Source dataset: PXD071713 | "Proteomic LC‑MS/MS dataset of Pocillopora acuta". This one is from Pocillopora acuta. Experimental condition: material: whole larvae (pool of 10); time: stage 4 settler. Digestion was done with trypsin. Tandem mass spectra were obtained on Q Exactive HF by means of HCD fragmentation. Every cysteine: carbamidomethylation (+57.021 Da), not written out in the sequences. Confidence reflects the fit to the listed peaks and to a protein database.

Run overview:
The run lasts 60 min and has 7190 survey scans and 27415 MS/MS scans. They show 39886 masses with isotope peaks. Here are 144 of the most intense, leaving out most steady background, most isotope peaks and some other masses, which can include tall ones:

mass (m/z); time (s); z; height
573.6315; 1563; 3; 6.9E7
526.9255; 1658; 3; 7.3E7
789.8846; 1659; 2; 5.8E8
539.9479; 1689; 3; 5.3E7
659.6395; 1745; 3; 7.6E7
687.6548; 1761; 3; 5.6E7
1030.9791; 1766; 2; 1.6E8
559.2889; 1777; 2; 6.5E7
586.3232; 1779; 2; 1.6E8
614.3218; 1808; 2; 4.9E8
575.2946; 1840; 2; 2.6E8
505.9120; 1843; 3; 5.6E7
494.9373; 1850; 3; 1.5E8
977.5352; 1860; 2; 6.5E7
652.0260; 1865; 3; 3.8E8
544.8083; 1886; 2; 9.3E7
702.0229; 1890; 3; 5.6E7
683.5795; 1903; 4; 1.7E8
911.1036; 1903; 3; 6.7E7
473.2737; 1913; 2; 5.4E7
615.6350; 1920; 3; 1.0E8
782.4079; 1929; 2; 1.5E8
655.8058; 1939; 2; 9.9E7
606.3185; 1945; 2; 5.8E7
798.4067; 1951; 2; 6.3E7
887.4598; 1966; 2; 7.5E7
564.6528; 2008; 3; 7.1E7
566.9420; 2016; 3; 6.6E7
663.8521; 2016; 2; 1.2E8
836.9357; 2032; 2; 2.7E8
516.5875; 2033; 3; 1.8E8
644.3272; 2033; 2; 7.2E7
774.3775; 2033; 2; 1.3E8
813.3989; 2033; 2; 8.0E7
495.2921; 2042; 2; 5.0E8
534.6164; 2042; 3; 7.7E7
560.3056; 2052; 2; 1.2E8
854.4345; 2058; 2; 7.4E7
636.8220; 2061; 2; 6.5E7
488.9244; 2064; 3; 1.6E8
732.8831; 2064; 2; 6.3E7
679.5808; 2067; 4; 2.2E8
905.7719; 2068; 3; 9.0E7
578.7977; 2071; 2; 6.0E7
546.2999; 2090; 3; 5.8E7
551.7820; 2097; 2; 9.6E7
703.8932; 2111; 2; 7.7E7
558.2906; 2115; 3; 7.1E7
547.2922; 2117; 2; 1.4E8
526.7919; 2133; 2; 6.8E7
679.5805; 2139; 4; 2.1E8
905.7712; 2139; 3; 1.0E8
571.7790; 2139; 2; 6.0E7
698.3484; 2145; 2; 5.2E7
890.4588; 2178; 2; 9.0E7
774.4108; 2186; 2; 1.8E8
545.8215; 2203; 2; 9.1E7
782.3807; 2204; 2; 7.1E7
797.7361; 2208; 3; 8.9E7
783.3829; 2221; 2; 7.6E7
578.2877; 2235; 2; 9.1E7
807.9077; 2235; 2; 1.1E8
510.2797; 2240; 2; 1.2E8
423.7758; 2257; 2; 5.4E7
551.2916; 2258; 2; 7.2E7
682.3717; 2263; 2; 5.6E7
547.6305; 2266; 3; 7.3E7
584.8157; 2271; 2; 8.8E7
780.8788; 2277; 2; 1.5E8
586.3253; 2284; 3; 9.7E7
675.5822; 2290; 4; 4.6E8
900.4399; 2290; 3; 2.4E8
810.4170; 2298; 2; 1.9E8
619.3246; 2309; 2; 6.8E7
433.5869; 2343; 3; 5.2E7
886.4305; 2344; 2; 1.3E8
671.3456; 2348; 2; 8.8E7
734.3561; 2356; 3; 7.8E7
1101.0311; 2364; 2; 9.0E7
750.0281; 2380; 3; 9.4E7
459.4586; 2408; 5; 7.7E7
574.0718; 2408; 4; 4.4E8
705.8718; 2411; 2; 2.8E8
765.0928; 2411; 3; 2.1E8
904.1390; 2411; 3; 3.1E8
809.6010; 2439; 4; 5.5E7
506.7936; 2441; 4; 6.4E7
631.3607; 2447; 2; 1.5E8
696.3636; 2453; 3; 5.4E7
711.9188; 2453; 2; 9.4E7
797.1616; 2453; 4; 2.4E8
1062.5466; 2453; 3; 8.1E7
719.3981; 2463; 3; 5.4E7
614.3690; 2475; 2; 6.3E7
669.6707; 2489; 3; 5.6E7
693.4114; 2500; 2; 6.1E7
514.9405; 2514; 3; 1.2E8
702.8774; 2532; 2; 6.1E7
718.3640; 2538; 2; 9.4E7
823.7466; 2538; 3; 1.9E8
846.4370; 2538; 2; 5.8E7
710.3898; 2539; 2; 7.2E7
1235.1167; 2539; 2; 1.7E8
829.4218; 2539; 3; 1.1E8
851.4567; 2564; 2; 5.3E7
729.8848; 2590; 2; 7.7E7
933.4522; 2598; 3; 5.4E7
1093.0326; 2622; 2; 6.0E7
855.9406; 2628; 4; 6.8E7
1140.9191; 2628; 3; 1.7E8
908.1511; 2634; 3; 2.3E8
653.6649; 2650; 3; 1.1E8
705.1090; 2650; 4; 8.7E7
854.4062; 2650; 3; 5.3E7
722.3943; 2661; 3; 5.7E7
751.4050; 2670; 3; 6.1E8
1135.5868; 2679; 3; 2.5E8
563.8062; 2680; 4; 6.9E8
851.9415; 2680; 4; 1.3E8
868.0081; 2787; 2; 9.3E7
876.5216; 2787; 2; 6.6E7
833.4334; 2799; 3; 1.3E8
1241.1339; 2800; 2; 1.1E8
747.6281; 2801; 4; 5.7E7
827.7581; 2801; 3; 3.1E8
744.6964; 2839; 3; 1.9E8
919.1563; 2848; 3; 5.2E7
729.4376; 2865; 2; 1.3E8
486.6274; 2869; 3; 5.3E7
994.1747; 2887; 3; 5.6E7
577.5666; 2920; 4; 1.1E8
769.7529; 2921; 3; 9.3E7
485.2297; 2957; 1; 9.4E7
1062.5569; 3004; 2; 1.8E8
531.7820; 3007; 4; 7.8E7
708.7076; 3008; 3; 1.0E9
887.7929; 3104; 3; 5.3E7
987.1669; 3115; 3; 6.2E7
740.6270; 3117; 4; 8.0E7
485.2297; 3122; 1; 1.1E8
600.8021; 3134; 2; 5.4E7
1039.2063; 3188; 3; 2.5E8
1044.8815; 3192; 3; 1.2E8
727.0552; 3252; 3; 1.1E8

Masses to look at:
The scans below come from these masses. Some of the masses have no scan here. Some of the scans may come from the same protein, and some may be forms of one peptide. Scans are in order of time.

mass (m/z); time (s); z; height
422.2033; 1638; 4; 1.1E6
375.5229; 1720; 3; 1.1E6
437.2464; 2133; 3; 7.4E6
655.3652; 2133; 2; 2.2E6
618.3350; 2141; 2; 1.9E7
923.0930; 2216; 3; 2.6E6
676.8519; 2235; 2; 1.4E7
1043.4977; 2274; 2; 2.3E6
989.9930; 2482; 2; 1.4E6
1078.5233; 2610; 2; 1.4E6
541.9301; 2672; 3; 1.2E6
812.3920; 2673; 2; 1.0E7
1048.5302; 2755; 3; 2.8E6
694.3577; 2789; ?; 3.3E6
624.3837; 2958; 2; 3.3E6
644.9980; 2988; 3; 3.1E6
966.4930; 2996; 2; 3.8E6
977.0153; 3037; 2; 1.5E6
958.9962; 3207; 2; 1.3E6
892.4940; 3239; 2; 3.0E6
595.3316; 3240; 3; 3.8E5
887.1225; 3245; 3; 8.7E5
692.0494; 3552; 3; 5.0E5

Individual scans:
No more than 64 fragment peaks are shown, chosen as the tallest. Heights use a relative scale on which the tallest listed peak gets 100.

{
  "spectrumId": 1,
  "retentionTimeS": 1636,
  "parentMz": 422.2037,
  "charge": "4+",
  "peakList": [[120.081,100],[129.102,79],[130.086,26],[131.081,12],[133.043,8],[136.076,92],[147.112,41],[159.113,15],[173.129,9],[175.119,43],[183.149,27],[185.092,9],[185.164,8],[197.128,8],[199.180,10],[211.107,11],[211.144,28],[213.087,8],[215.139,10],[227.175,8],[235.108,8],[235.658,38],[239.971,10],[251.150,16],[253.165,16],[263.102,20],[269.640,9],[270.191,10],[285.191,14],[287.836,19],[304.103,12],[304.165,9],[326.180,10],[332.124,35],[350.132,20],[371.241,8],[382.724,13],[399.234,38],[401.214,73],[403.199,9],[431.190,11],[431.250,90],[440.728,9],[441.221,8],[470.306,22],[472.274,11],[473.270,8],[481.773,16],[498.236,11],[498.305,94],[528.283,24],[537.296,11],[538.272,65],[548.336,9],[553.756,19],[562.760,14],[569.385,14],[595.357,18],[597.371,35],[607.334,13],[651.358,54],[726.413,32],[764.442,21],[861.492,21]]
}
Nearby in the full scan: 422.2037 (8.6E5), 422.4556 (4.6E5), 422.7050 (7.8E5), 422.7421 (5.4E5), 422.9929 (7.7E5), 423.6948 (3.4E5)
Ions assigned: 120.081 [imm F]; 129.102 [y1-H2O+]; 147.112 [y1+]; 332.124 [b3-H2O+]; 130.086 [y1-NH3+]; 350.132 [b3+]; 263.102 [b2+]; 553.756 [y9-H2O++]; 562.760 [y9++]; 607.334 [y5+]; 498.236 [y8++]; 431.190 [b4-H2O+]; 440.728 [y7++]; 304.165 [y5++]; 235.108 [a2+]; 133.043 [imm C(cam)]
Assignment: FDSVLEDCLHHSVK (confidence 99%)
Likely also present: LREVVETPLLHPER/4 at m/z 422.74, with 175.119 [y1+]; 270.191 [b2+]; 399.234 [b3+]; 401.214 [y3+]; 498.305 [b4+]; 538.272 [y4+]; 597.371 [b5+]; 651.358 [y5+]; 726.413 [b6+]; 764.442 [y6+]; 861.492 [y7+]

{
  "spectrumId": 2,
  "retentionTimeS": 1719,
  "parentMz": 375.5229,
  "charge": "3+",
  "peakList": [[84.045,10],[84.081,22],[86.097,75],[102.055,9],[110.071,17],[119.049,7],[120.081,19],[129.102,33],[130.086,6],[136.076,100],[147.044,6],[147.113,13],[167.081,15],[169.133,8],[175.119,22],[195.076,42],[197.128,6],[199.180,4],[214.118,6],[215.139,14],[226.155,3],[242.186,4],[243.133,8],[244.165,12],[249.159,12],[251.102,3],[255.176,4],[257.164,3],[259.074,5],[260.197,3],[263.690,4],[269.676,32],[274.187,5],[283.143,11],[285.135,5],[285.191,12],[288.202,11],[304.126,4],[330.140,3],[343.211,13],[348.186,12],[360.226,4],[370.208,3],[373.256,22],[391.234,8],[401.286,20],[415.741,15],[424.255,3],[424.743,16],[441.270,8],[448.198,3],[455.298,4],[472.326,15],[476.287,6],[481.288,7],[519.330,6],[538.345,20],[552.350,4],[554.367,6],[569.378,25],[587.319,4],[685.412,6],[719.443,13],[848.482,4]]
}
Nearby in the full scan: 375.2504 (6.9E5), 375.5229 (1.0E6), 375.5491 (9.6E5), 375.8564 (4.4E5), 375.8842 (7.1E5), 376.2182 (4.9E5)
Ions assigned: 136.076 [imm Y]; 86.097 [imm L/I]; 269.676 [y4++]; 175.119 [y1+]; 538.345 [y4+]; 401.286 [y3+]; 120.081 [imm F]; 110.071 [imm H]; 424.743 [y6++]; 343.211 [y5++]; 288.202 [y2+]; 84.045 [imm E-H2O]; 102.055 [a1+]; 685.412 [y5+]; 259.074 [b2-H2O+]; 285.135 [int(FH)]; 848.482 [y6+]; 448.198 [int(YFH)]
Assignment: EM[Oxidation]YFHLIR (confidence 99%)

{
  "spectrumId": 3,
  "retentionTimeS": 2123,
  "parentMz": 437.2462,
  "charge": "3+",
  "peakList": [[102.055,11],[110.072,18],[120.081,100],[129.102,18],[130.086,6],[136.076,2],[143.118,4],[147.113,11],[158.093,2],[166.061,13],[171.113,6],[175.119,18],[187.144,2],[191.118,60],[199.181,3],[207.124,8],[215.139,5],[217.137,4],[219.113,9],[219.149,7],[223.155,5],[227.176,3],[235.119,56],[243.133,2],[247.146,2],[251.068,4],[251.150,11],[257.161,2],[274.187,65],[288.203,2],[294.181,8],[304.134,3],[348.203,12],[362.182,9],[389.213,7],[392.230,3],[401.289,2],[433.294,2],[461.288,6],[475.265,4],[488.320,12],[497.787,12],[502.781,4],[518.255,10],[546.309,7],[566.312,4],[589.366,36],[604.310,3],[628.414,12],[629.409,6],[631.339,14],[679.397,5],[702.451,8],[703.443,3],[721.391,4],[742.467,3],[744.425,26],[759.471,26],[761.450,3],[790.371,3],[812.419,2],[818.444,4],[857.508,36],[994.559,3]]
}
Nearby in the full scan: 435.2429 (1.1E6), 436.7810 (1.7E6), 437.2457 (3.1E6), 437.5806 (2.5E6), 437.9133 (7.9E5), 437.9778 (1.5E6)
Ions assigned: 120.081 [imm F]; 274.187 [y2+]; 191.118 [a2+]; 235.119 [int(PH)]; 857.508 [y7+]; 744.425 [y6+]; 175.119 [y1+]; 110.072 [imm H]; 631.339 [y5+]; 348.203 [int(PHL)]; 497.787 [y8++]; 251.150 [int(HL)]; 102.055 [imm E]; 518.255 [y4+]; 219.113 [b2+]; 207.124 [int(PH-CO)]; 389.213 [y3+]; 546.309 [y9++]; 461.288 [int(PHLL)]; 223.155 [int(HL-CO)]; 215.139 [int(IE-CO)]; 679.397 [b6+]; 566.312 [b5+]; 199.181 [int(LL-CO)]; 994.559 [y8+]; 227.176 [int(LL)]; 257.161 [y2-NH3+]; 243.133 [int(IE)]; 158.093 [y1-NH3+]
Assignment: AFPHLLIEDVR (confidence 99%)

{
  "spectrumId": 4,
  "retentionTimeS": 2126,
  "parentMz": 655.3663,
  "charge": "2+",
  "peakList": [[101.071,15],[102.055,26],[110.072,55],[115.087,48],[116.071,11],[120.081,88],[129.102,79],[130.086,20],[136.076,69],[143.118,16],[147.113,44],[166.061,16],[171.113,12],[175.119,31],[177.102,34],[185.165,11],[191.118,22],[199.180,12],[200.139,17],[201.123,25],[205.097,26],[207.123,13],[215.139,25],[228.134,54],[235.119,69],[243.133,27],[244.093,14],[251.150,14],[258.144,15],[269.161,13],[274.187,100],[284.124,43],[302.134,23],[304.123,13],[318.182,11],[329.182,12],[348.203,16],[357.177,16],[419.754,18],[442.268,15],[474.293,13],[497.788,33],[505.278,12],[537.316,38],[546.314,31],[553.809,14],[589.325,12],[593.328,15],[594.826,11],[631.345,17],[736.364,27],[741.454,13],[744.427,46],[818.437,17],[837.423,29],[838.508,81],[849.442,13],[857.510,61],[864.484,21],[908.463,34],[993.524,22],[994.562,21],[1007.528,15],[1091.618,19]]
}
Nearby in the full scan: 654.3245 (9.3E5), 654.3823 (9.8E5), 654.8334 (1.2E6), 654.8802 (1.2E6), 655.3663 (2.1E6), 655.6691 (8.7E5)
Same neutral mass as scan 3, at another charge and at about the same time. The peaks in common include that scan's y1+, y2+, y5+, y6+, y7+, y8+, y8++ and y9++.
Ions assigned: 274.187 [y2+]; 120.081 [imm F]; 857.510 [y7+]; 110.072 [imm H]; 744.427 [y6+]; 497.788 [y8++]; 175.119 [y1+]; 546.314 [y9++]; 102.055 [imm E]; 191.118 [a2+]; 994.562 [y8+]; 1091.618 [y9+]; 631.345 [y5+]; 348.203 [int(PHL)]
Assignment: AFPHLLIEDVR (confidence 99%)

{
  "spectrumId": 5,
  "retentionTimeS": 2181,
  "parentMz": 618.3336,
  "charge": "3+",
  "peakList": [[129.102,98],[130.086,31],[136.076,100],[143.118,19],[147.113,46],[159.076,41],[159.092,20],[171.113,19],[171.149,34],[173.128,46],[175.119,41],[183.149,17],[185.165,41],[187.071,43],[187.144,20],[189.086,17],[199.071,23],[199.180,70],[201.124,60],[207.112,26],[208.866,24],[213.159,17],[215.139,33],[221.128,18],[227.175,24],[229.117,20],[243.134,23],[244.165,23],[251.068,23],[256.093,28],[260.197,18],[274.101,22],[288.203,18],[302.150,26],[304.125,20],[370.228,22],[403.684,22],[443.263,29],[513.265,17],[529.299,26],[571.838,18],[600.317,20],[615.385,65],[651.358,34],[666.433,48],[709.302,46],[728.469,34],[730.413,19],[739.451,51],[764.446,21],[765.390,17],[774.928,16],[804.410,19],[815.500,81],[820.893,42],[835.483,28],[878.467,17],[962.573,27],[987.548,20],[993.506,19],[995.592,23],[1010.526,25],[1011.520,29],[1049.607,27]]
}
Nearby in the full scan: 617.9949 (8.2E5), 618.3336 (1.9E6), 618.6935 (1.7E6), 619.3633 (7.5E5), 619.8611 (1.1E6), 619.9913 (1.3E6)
Ions assigned: 136.076 [imm Y]; 129.102 [y1-H2O+]; 147.113 [y1+]; 709.302 [b5+]; 651.358 [y5+]; 130.086 [y1-NH3+]; 835.483 [y7+]; 403.684 [b6++]; 764.446 [y6+]; 571.838 [y10++]
Assignment: NHYFFPPLAIYANRK as its M+2 isotope (confidence 70%)

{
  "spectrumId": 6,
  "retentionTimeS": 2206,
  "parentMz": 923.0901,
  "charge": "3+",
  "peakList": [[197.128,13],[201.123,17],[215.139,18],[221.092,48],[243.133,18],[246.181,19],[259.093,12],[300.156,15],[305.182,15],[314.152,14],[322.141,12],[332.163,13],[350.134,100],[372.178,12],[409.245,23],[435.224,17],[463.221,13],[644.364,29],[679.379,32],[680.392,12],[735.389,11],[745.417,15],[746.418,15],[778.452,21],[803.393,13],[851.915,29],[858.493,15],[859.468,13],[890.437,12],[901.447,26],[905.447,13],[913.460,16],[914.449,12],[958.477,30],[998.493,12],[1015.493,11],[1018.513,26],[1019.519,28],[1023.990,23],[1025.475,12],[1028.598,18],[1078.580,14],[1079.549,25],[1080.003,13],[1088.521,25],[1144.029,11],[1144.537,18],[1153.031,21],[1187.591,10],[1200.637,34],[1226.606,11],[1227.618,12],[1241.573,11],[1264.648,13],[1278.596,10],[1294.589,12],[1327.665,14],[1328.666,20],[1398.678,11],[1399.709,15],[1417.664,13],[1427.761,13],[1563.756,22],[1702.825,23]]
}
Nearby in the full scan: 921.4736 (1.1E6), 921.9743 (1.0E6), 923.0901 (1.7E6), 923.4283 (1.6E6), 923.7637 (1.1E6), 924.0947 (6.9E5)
Ions assigned: 350.134 [b3+]; 221.092 [b2+]; 1200.637 [y11+]; 679.379 [y6+]; 958.477 [y17++]; 851.915 [y15++]; 901.447 [y16++]; 1088.521 [y19++]; 1023.990 [y18++]; 1702.825 [y15+]; 409.245 [y3+]; 778.452 [y7+]; 1153.031 [y20++]; 246.181 [y2+]; 1028.598 [y9+]; 243.133 [int(EI)]; 215.139 [int(EI-CO)]; 1144.537 [y20-H2O++ isotope]; 435.224 [a4+]; 300.156 [int(GEI)]; 1080.003 [y19-NH3++]; 1427.761 [y13+]; 463.221 [b4+]; 322.141 [a3+]; 372.178 [int(EIE)]; 259.093 [int(EE)]; 1144.029 [y20-H2O++]
Assignment: YGEIEEMNVCDNLGDHLVGNVYVK (confidence 99%)

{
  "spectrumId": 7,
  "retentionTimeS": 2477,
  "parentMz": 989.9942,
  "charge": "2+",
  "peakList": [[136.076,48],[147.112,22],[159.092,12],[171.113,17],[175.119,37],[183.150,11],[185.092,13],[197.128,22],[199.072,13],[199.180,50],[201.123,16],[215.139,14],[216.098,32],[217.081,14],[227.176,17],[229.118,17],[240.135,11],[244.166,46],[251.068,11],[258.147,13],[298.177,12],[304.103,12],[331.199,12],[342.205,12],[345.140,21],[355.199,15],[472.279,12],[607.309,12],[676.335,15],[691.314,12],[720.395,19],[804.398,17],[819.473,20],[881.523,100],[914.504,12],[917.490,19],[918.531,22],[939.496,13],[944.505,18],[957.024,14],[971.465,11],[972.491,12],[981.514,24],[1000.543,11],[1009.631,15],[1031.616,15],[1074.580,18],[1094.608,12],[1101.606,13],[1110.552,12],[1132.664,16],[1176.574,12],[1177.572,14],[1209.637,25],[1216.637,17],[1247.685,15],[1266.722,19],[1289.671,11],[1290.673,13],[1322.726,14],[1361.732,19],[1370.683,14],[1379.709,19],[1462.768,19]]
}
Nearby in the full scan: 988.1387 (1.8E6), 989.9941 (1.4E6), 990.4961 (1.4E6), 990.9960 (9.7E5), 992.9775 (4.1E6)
Ions assigned: 136.076 [imm Y]; 175.119 [y1+]; 1379.709 [y13+]; 917.490 [y9+]; 1216.637 [y12+]; 804.398 [y8+]; 229.118 [b2+]; 201.123 [a2+]; 1101.606 [y11+]; 691.314 [y7+]
Assignment: LDAGDKYDALILAAAGMDR (confidence 90%)

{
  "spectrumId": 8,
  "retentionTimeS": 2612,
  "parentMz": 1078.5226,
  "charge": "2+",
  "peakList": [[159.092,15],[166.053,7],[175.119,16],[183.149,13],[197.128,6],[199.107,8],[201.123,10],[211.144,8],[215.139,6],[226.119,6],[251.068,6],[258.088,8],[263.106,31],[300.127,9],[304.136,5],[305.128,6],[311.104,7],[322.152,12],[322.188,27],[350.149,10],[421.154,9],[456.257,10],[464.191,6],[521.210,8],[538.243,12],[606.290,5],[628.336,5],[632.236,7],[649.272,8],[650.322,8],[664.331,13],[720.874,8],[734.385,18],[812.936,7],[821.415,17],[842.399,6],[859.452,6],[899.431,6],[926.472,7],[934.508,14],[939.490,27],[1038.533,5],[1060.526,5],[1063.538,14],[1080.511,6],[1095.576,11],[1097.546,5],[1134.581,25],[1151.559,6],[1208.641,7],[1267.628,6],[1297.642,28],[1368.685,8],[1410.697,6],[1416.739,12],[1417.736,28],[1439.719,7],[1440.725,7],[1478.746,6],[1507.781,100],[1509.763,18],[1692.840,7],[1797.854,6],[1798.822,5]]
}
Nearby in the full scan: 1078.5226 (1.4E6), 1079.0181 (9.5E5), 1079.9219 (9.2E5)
Ions assigned: 1507.781 [y13+]; 1297.642 [y11+]; 322.188 [y2+]; 1134.581 [y10+]; 734.385 [y6+]; 821.415 [y7+]; 175.119 [y1+]; 159.092 [imm W]; 1063.538 [y9+]; 934.508 [y8+]; 183.149 [int(PI-CO)]; 322.152 [a2+]; 350.149 [b2+]; 201.123 [int(LS)]; 211.144 [int(PI)]; 521.210 [b4+]; 649.272 [b5+]; 1692.840 [y15+]; 197.128 [int(PV)]; 226.119 [int(QP)]; 464.191 [b3+]
Assignment: WYNGQPIYAELSPVTDFR (confidence 99%)

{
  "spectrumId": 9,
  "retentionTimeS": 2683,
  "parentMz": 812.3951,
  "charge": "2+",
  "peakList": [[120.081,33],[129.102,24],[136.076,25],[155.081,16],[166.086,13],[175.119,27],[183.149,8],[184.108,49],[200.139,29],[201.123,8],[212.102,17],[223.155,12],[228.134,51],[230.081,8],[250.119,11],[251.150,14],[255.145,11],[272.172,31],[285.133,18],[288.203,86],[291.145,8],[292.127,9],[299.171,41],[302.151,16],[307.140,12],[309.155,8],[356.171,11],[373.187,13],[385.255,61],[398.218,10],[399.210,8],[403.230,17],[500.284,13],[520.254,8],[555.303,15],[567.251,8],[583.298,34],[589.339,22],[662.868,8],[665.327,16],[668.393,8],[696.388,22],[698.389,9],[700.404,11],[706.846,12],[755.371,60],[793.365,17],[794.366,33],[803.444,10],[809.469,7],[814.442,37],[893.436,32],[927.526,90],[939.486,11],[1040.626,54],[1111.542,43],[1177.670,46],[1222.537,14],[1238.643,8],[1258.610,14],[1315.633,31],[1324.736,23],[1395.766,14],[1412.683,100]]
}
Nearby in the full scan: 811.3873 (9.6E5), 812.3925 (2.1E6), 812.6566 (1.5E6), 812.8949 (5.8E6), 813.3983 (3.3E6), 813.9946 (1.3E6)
Ions assigned: 1412.683 [y12+]; 288.203 [y2+]; 755.371 [y13++]; 184.108 [a2+]; 1111.542 [y9+]; 794.366 [y6+]; 120.081 [imm F]; 893.436 [y7+]; 1315.633 [y11+]; 175.119 [y1+]; 403.230 [y3+]; 212.102 [b2+]; 302.151 [int(PGF)]; 665.327 [y5+]; 1258.610 [y10+]; 373.187 [int(PGFA)]; 706.846 [y12++]; 292.127 [b3-NH3+]; 309.155 [b3+]; 567.251 [b6-NH3+]; 520.254 [int(PGFAF)]; 291.145 [b3-H2O+]
Assignment: NPPGFAFVEFDDLR (confidence 99%)

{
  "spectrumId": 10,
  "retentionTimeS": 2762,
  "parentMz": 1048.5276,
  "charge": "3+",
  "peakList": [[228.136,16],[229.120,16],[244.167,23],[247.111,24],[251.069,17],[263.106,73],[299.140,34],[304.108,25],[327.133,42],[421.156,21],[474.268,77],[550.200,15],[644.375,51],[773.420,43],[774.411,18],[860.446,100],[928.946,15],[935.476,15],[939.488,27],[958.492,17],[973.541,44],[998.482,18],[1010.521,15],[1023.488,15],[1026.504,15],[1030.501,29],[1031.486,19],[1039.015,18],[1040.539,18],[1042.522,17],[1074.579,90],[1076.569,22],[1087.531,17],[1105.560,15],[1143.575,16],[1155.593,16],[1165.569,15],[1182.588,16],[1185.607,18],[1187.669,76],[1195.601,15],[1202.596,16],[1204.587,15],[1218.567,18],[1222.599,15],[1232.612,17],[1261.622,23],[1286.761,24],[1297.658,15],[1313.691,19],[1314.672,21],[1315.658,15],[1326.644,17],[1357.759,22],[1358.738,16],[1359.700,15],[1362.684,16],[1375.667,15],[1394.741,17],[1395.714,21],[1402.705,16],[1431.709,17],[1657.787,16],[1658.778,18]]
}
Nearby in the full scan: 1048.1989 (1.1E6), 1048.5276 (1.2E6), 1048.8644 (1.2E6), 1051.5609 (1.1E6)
Ions assigned: 860.446 [y8+]; 1074.579 [y10+]; 474.268 [y4+]; 1187.669 [y11+]; 644.375 [y6+]; 973.541 [y9+]; 773.420 [y7+]; 327.133 [b2+]; 299.140 [a2+]; 939.488 [y26+++]; 1357.759 [y13+]; 1658.778 [b14+ isotope]; 1185.607 [b21++]; 1042.522 [parent-NH3+++]; 1326.644 [b24-NH3++]; 1657.787 [b14+]; 228.136 [int(LN)]; 229.120 [y4-NH3++]; 1026.504 [b18-NH3++]; 928.946 [b16++]
Assignment: YYVESLNESSEKDIQAVITLSEGLPTTR as its M+1 isotope (confidence 65%); else YYVESLNESSEKDIQ[Deamidated]AVITLSEGLPTTR (confidence 15%); else YYVESLN[Deamidated]ESSEKDIQAVITLSEGLPTTR (confidence 10%)

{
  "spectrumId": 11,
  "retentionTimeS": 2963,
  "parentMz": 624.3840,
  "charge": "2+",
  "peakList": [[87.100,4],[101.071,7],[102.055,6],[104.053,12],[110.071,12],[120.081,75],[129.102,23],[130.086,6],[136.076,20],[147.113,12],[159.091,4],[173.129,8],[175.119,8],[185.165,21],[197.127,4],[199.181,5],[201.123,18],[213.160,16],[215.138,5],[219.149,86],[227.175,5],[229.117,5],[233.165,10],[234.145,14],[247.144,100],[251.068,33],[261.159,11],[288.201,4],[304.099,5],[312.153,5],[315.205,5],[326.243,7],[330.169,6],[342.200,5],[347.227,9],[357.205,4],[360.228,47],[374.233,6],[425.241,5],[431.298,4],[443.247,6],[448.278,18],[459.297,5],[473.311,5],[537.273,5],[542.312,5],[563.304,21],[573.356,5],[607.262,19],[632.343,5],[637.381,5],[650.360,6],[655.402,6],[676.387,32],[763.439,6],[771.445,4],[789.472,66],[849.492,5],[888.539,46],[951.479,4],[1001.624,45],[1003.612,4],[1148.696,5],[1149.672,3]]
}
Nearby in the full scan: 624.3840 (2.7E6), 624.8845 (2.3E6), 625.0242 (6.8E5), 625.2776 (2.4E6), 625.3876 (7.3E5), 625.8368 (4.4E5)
Ions assigned: 247.144 [b2+]; 219.149 [a2+]; 120.081 [imm F]; 789.472 [y7+]; 360.228 [b3+]; 888.539 [y8+]; 1001.624 [y9+]; 676.387 [y6+]; 129.102 [y1-H2O+]; 185.165 [int(LV-CO)]; 563.304 [y5+]; 201.123 [int(LS)]; 448.278 [y4+]; 213.160 [int(LV)]; 234.145 [y2+]; 147.113 [y1+]; 261.159 [int(FL)]; 233.165 [int(FL-CO)]; 347.227 [y3+]; 173.129 [int(LS-CO)]; 326.243 [int(LVL)]; 130.086 [y1-NH3+]; 330.169 [int(LDT)]; 443.247 [int(LLDT)]; 199.181 [int(LL-CO)]; 227.175 [int(LL)]; 1148.696 [y10+]; 312.153 [int(LDT-H2O)]; 473.311 [int(FLVL)]; 459.297 [b4+]; 229.117 [int(LD)]; 342.200 [int(LLD)]; 215.138 [int(TL)]; 197.127 [int(TL-H2O)]; 431.298 [a4+]
Assignment: VFLVLLDTLSK (confidence 99%)

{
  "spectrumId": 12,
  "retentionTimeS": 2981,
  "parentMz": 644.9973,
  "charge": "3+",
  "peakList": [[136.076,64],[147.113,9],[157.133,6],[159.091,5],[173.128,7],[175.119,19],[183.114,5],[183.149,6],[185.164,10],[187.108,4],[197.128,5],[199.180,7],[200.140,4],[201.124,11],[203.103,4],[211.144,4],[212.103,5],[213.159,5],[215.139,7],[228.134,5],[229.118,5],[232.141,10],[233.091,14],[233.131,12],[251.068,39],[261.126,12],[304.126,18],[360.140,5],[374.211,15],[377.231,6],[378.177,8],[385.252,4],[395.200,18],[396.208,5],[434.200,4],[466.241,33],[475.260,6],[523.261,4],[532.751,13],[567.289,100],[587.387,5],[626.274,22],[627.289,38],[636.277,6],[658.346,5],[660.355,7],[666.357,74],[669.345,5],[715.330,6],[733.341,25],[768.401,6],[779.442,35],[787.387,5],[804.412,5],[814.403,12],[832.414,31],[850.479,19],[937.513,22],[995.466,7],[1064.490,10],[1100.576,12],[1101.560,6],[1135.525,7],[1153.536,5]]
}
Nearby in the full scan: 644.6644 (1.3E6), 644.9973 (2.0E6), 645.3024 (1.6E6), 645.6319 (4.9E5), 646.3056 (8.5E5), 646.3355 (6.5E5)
Ions assigned: 567.289 [y5+]; 666.357 [y6+]; 136.076 [imm Y]; 779.442 [y7+]; 466.241 [y4+]; 832.414 [b7+]; 733.341 [b6+]; 937.513 [y9+]; 850.479 [y8+]; 175.119 [y1+]; 395.200 [y3+]; 374.211 [b3+]; 261.126 [b2+]; 233.131 [a2+]; 814.403 [b7-H2O+]; 1100.576 [y10+]; 201.124 [int(VT)]; 185.164 [int(LV-CO)]; 1064.490 [b9-H2O+]; 232.141 [y2+]; 378.177 [y3-NH3+]; 173.128 [int(VT-CO)]; 215.139 [int(LT)]; 1135.525 [b10-H2O+]; 475.260 [b4+]; 715.330 [b6-H2O+]; 213.159 [int(LV)]; 669.345 [b6-CH4SO+]; 360.140 [int(TEE)]; 197.128 [b2-CH4SO+]; 1153.536 [b10+]; 229.118 [int(EV)]; 183.114 [int(VT-H2O)]
Assignment: M[Oxidation]LLTEEVYSALVTAYGR as its M+1 isotope (confidence 99%)

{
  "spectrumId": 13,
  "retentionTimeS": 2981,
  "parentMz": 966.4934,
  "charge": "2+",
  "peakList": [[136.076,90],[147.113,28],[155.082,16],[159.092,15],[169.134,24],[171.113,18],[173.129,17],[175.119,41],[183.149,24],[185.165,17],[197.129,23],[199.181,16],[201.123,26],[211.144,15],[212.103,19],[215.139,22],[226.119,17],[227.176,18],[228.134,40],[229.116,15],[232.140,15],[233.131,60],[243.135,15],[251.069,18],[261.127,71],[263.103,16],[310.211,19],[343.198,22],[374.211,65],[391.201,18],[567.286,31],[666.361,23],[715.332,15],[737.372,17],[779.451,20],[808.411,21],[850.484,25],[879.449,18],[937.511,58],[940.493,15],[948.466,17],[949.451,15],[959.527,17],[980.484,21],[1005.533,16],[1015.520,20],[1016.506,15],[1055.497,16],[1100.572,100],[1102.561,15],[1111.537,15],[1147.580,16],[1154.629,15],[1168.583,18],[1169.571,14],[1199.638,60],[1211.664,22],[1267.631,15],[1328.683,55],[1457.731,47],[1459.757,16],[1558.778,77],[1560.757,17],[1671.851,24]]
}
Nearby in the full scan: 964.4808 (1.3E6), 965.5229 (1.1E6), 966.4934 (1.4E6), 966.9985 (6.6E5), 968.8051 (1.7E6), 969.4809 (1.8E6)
Ions assigned: 1100.572 [y10+]; 136.076 [imm Y]; 1558.778 [y14+]; 261.127 [b2+]; 374.211 [b3+]; 1199.638 [y11+]; 233.131 [a2+]; 937.511 [y9+]; 1328.683 [y12+]; 1457.731 [y13+]; 175.119 [y1+]; 567.286 [y5+]; 201.123 [int(VT)]; 850.484 [y8+]; 1671.851 [y15+]; 197.129 [b2-CH4SO+]; 666.361 [y6+]; 215.139 [int(LT)]; 779.451 [y7+]; 310.211 [b3-CH4SO+]; 227.176 [int(LL)]; 173.129 [int(VT-CO)]; 199.181 [int(LL-CO)]; 229.116 [int(EV)]; 715.332 [b6-H2O+]; 232.140 [y2+]
Assignment: M[Oxidation]LLTEEVYSALVTAYGR (confidence 99%)

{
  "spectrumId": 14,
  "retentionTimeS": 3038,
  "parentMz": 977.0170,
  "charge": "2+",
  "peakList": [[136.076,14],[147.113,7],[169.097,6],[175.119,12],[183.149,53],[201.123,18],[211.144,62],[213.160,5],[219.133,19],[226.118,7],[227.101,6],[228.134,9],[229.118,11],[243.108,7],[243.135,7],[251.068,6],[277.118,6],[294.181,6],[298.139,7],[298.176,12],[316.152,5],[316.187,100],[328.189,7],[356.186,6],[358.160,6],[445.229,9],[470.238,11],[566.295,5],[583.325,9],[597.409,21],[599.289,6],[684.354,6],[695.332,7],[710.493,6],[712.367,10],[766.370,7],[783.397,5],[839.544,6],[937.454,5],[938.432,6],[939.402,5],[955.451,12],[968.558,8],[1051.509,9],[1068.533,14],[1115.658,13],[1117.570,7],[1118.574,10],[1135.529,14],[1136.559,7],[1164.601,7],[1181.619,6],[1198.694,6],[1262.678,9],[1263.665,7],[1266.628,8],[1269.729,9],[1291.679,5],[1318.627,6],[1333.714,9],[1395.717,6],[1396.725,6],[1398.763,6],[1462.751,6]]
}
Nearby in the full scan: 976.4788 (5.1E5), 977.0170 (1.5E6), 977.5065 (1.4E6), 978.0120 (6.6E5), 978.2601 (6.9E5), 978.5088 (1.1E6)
Ions assigned: 316.187 [y3+]; 211.144 [int(PL)]; 183.149 [int(PL-CO)]; 219.133 [y2+]; 201.123 [y2-H2O+]; 1068.533 [b10+]; 298.176 [y3-H2O+]; 955.451 [b9+]; 229.118 [int(DL)]; 470.238 [b4+]; 712.367 [b6+]; 1262.678 [b12-H2O+]; 445.229 [y4+]; 1051.509 [b10-NH3+]; 583.325 [b5+]; 228.134 [b2+]; 328.189 [int(LVD)]; 1164.601 [b11-NH3+]; 243.108 [int(NQ)]; 766.370 [b7-NH3+]; 243.135 [int(LE)]; 1263.665 [b12-NH3+]; 695.332 [b6-NH3+]; 358.160 [int(DIE)]; 938.432 [b9-NH3+]; 1396.725 [b13+ isotope]; 227.101 [int(EP)]; 1395.717 [b13+]; 356.186 [b3+]; 1181.619 [b11+]; 783.397 [b7+]; 937.454 [b9-H2O+]; 213.160 [int(LV)]; 566.295 [b5-NH3+]
Assignment: LNQNLEAGDLLVDIEPLS (confidence 90%)

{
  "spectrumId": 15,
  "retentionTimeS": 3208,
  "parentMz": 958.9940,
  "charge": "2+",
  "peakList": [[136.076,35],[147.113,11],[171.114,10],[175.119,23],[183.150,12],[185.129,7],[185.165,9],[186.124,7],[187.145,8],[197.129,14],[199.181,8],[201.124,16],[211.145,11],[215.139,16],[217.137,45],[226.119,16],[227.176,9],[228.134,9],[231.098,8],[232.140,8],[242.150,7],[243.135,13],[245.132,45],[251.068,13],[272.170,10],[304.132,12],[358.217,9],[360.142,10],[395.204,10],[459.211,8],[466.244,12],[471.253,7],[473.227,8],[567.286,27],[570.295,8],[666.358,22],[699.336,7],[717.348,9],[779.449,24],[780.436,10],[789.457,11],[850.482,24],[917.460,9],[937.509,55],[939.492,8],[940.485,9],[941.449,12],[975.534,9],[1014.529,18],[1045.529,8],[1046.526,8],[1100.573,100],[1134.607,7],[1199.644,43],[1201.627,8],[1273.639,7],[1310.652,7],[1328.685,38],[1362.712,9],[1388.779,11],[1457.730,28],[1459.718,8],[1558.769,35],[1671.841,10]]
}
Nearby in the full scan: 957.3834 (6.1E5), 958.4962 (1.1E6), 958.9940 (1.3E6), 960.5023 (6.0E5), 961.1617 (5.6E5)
Ions assigned: 1100.573 [y10+]; 937.509 [y9+]; 217.137 [a2+]; 245.132 [b2+]; 1199.644 [y11+]; 1328.685 [y12+]; 136.076 [imm Y]; 1558.769 [y14+]; 1457.730 [y13+]; 567.286 [y5+]; 850.482 [y8+]; 779.449 [y7+]; 175.119 [y1+]; 666.358 [y6+]; 201.124 [int(VT)]; 215.139 [int(LT)]; 197.129 [int(LT-H2O)]; 466.244 [y4+]; 395.204 [y3+]; 360.142 [int(TEE)]; 227.176 [int(LL)]; 358.217 [b3+]; 717.348 [b6+]; 231.098 [int(TE)]; 199.181 [int(LL-CO)]; 473.227 [int(LTEE)]; 232.140 [y2+]; 570.295 [b5-H2O+]; 459.211 [int(TEEV)]; 187.145 [int(LT-CO)]; 185.129 [int(AL)]; 699.336 [b6-H2O+]
Assignment: MLLTEEVYSALVTAYGR as its M+1 isotope (confidence 99%)

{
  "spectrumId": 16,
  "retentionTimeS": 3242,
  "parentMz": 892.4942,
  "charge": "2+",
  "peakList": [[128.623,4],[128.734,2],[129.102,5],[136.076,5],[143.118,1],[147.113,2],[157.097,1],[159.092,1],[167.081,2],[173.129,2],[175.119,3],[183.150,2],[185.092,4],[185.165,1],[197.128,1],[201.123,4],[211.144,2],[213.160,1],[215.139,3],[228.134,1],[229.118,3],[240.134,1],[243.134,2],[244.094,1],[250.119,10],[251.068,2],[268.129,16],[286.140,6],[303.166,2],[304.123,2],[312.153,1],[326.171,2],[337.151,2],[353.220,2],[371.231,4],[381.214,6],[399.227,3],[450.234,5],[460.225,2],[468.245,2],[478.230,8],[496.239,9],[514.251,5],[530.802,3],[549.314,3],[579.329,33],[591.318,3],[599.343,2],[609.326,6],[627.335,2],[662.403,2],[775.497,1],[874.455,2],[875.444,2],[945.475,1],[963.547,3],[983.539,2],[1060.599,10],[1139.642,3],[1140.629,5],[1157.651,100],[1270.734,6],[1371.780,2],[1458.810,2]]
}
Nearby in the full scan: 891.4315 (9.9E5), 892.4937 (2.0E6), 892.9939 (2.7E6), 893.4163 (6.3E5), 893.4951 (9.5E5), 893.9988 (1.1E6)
Ions assigned: 1157.651 [y11+]; 579.329 [y11++]; 268.129 [int(PST-H2O)]; 1060.599 [y10+]; 496.239 [b5-H2O+]; 1270.734 [y12+]; 286.140 [int(PST)]; 609.326 [b6-H2O+]; 514.251 [b5+]; 1140.629 [y11-NH3+]; 201.123 [a2+]; 185.092 [int(PS)]; 963.547 [y9+]; 175.119 [y1+]; 549.314 [y5+]; 530.802 [y10++]; 215.139 [int(TL)]; 399.227 [int(LPST)]; 229.118 [b2+]; 1371.780 [y13+]; 326.171 [b3+]; 167.081 [int(PS-H2O)]; 627.335 [b6+]; 183.150 [int(LP-CO)]; 211.144 [int(LP)]; 662.403 [y6+]; 1458.810 [y14+]; 599.343 [a6+]; 157.097 [int(PS-CO)]; 197.128 [int(TL-H2O)]; 228.134 [int(GAV)]
Assignment: DLPSTLPPGMLIGAVFR (confidence 99%)

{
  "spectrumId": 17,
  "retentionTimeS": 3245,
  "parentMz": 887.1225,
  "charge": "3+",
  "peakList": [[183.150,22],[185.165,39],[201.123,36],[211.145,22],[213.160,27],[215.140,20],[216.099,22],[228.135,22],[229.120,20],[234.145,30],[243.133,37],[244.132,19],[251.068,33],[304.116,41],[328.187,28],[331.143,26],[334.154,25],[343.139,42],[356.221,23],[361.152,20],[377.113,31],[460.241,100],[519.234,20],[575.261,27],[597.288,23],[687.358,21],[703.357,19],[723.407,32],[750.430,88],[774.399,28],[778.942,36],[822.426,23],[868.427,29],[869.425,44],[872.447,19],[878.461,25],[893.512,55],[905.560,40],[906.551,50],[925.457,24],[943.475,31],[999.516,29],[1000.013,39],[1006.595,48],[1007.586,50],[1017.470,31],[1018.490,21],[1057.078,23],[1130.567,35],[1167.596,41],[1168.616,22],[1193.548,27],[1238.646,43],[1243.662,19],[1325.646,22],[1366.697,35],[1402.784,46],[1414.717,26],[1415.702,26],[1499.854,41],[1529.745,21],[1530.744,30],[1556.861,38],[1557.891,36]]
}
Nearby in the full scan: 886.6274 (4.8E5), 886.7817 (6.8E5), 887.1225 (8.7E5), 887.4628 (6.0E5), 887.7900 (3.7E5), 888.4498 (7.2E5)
Ions assigned: 1530.744 [b15+ isotope]; 999.516 [y9-H2O+]; 1415.702 [y13+]; 1414.717 [b14+]; 1529.745 [b15+]
Assignment: NVVIGEVMMTLGGLDLTGGEVNVWR (confidence 40%); else VQKGTSNSNCIQCVGSPKLNKPSR (confidence 20%)
More than one sequence is compatible with the scan.

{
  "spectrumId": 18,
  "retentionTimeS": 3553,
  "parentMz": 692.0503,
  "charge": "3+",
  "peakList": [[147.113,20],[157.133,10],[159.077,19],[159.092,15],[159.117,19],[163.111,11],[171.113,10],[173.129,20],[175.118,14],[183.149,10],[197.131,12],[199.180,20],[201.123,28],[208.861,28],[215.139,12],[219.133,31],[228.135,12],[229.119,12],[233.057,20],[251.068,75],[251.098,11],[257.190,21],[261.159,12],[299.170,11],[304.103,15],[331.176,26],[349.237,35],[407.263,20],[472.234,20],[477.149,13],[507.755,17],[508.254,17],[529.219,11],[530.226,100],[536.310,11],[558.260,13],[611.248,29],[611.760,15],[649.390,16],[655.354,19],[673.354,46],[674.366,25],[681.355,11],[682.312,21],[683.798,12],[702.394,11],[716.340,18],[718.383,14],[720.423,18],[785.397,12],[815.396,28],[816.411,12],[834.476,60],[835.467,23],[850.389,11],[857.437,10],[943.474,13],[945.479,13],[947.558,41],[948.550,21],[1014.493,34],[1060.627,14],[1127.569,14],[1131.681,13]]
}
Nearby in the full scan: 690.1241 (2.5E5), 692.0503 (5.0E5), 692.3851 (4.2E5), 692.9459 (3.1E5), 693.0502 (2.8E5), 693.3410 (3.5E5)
Ions assigned: 834.476 [y7+]; 947.558 [y8+]; 1014.493 [b10+]; 815.396 [b8+]; 147.113 [y1+]; 407.263 [y3+]; 472.234 [b9++]; 159.077 [b2+]; 716.340 [b7+]; 720.423 [y6+]; 508.254 [b10++ isotope]; 507.755 [b10++]; 649.390 [y5+]; 159.092 [imm W]; 1060.627 [y9+]; 1127.569 [b11+]; 943.474 [b9+]; 1131.681 [y10+]; 299.170 [int(VQA)]; 536.310 [y4+]
Assignment: SAGWKGEVQALLNAIEFLK (confidence 99%)

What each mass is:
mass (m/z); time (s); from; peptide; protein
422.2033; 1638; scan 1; FDSVLEDCLHHSVK; PROP1-like PPR domain-containing protein (A0AAU9XN12)
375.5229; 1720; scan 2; EM[Oxidation]YFHLIR; PROP1-like PPR domain-containing protein (A0AAU9XN12)
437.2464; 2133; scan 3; AFPHLLIEDVR; hydroxymethylbilane synthase (A0AAU9XFK0)
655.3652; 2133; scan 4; AFPHLLIEDVR; hydroxymethylbilane synthase (A0AAU9XFK0)
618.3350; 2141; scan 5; NHYFFPPLAIYANRK as its M+2 isotope (uncertain); PROP1-like PPR domain-containing protein (A0AAU9XN12), if the peptide is right
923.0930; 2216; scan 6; YGEIEEMNVCDNLGDHLVGNVYVK; Uncharacterized protein (A0AAU9XIF9)
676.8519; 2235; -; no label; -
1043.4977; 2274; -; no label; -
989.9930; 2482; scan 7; LDAGDKYDALILAAAGMDR; hydroxymethylbilane synthase (A0AAU9XFK0)
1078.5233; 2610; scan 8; WYNGQPIYAELSPVTDFR; Uncharacterized protein (A0AAU9XIF9)
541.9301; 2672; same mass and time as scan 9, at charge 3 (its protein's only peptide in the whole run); NPPGFAFVEFDDLR; RRM domain-containing protein (A0A3M6UW63) (rests on one peptide)
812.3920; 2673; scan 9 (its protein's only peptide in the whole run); NPPGFAFVEFDDLR; RRM domain-containing protein (A0A3M6UW63) (rests on one peptide)
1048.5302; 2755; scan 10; YYVESLNESSEKDIQAVITLSEGLPTTR as its M+1 isotope (modification uncertain); PROP1-like PPR domain-containing protein (A0AAU9XN12)
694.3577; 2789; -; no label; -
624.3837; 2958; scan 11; VFLVLLDTLSK; PROP1-like PPR domain-containing protein (A0AAU9XN12)
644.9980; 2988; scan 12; M[Oxidation]LLTEEVYSALVTAYGR as its M+1 isotope; PROP1-like PPR domain-containing protein (A0AAU9XN12)
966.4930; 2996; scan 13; M[Oxidation]LLTEEVYSALVTAYGR; PROP1-like PPR domain-containing protein (A0AAU9XN12)
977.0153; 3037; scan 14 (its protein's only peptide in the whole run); LNQNLEAGDLLVDIEPLS; Pyruvate carboxylase (A0AAU9W5M9) (rests on one peptide)
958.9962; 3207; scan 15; MLLTEEVYSALVTAYGR as its M+1 isotope; PROP1-like PPR domain-containing protein (A0AAU9XN12)
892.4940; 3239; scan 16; DLPSTLPPGMLIGAVFR; hydroxymethylbilane synthase (A0AAU9XFK0)
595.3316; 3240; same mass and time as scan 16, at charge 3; DLPSTLPPGMLIGAVFR; hydroxymethylbilane synthase (A0AAU9XFK0)
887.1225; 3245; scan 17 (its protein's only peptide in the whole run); NVVIGEVMMTLGGLDLTGGEVNVWR (only a guess); C2 domain-containing protein (A0A3M6U4D0), if the peptide is right (rests on one peptide)
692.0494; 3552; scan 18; SAGWKGEVQALLNAIEFLK; PROP1-like PPR domain-containing protein (A0AAU9XN12)

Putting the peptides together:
- Scans 1, 2, 10, 11, 12, 13, 15 and 18: 6 peptides of PROP1-like PPR domain-containing protein (PMEA_00026803, A0AAU9XN12, Pocillopora meandrina). These scans cover residues 236-252, 312-322, 493-520, 900-913, 963-981 and 989-996 of its 1097 residues. Scan 5 may belong here too.
- Scans 3, 4, 7 and 16: 3 peptides of hydroxymethylbilane synthase (PMEA_00023092, A0AAU9XFK0, Pocillopora meandrina). These scans cover residues 86-102, 144-154 and 164-182 of its 351 residues.
- Scans 6 and 8: 2 peptides of Uncharacterized protein (PMEA_00023148, A0AAU9XIF9, Pocillopora meandrina). These scans cover residues 93-116 and 134-151 of its 264 residues.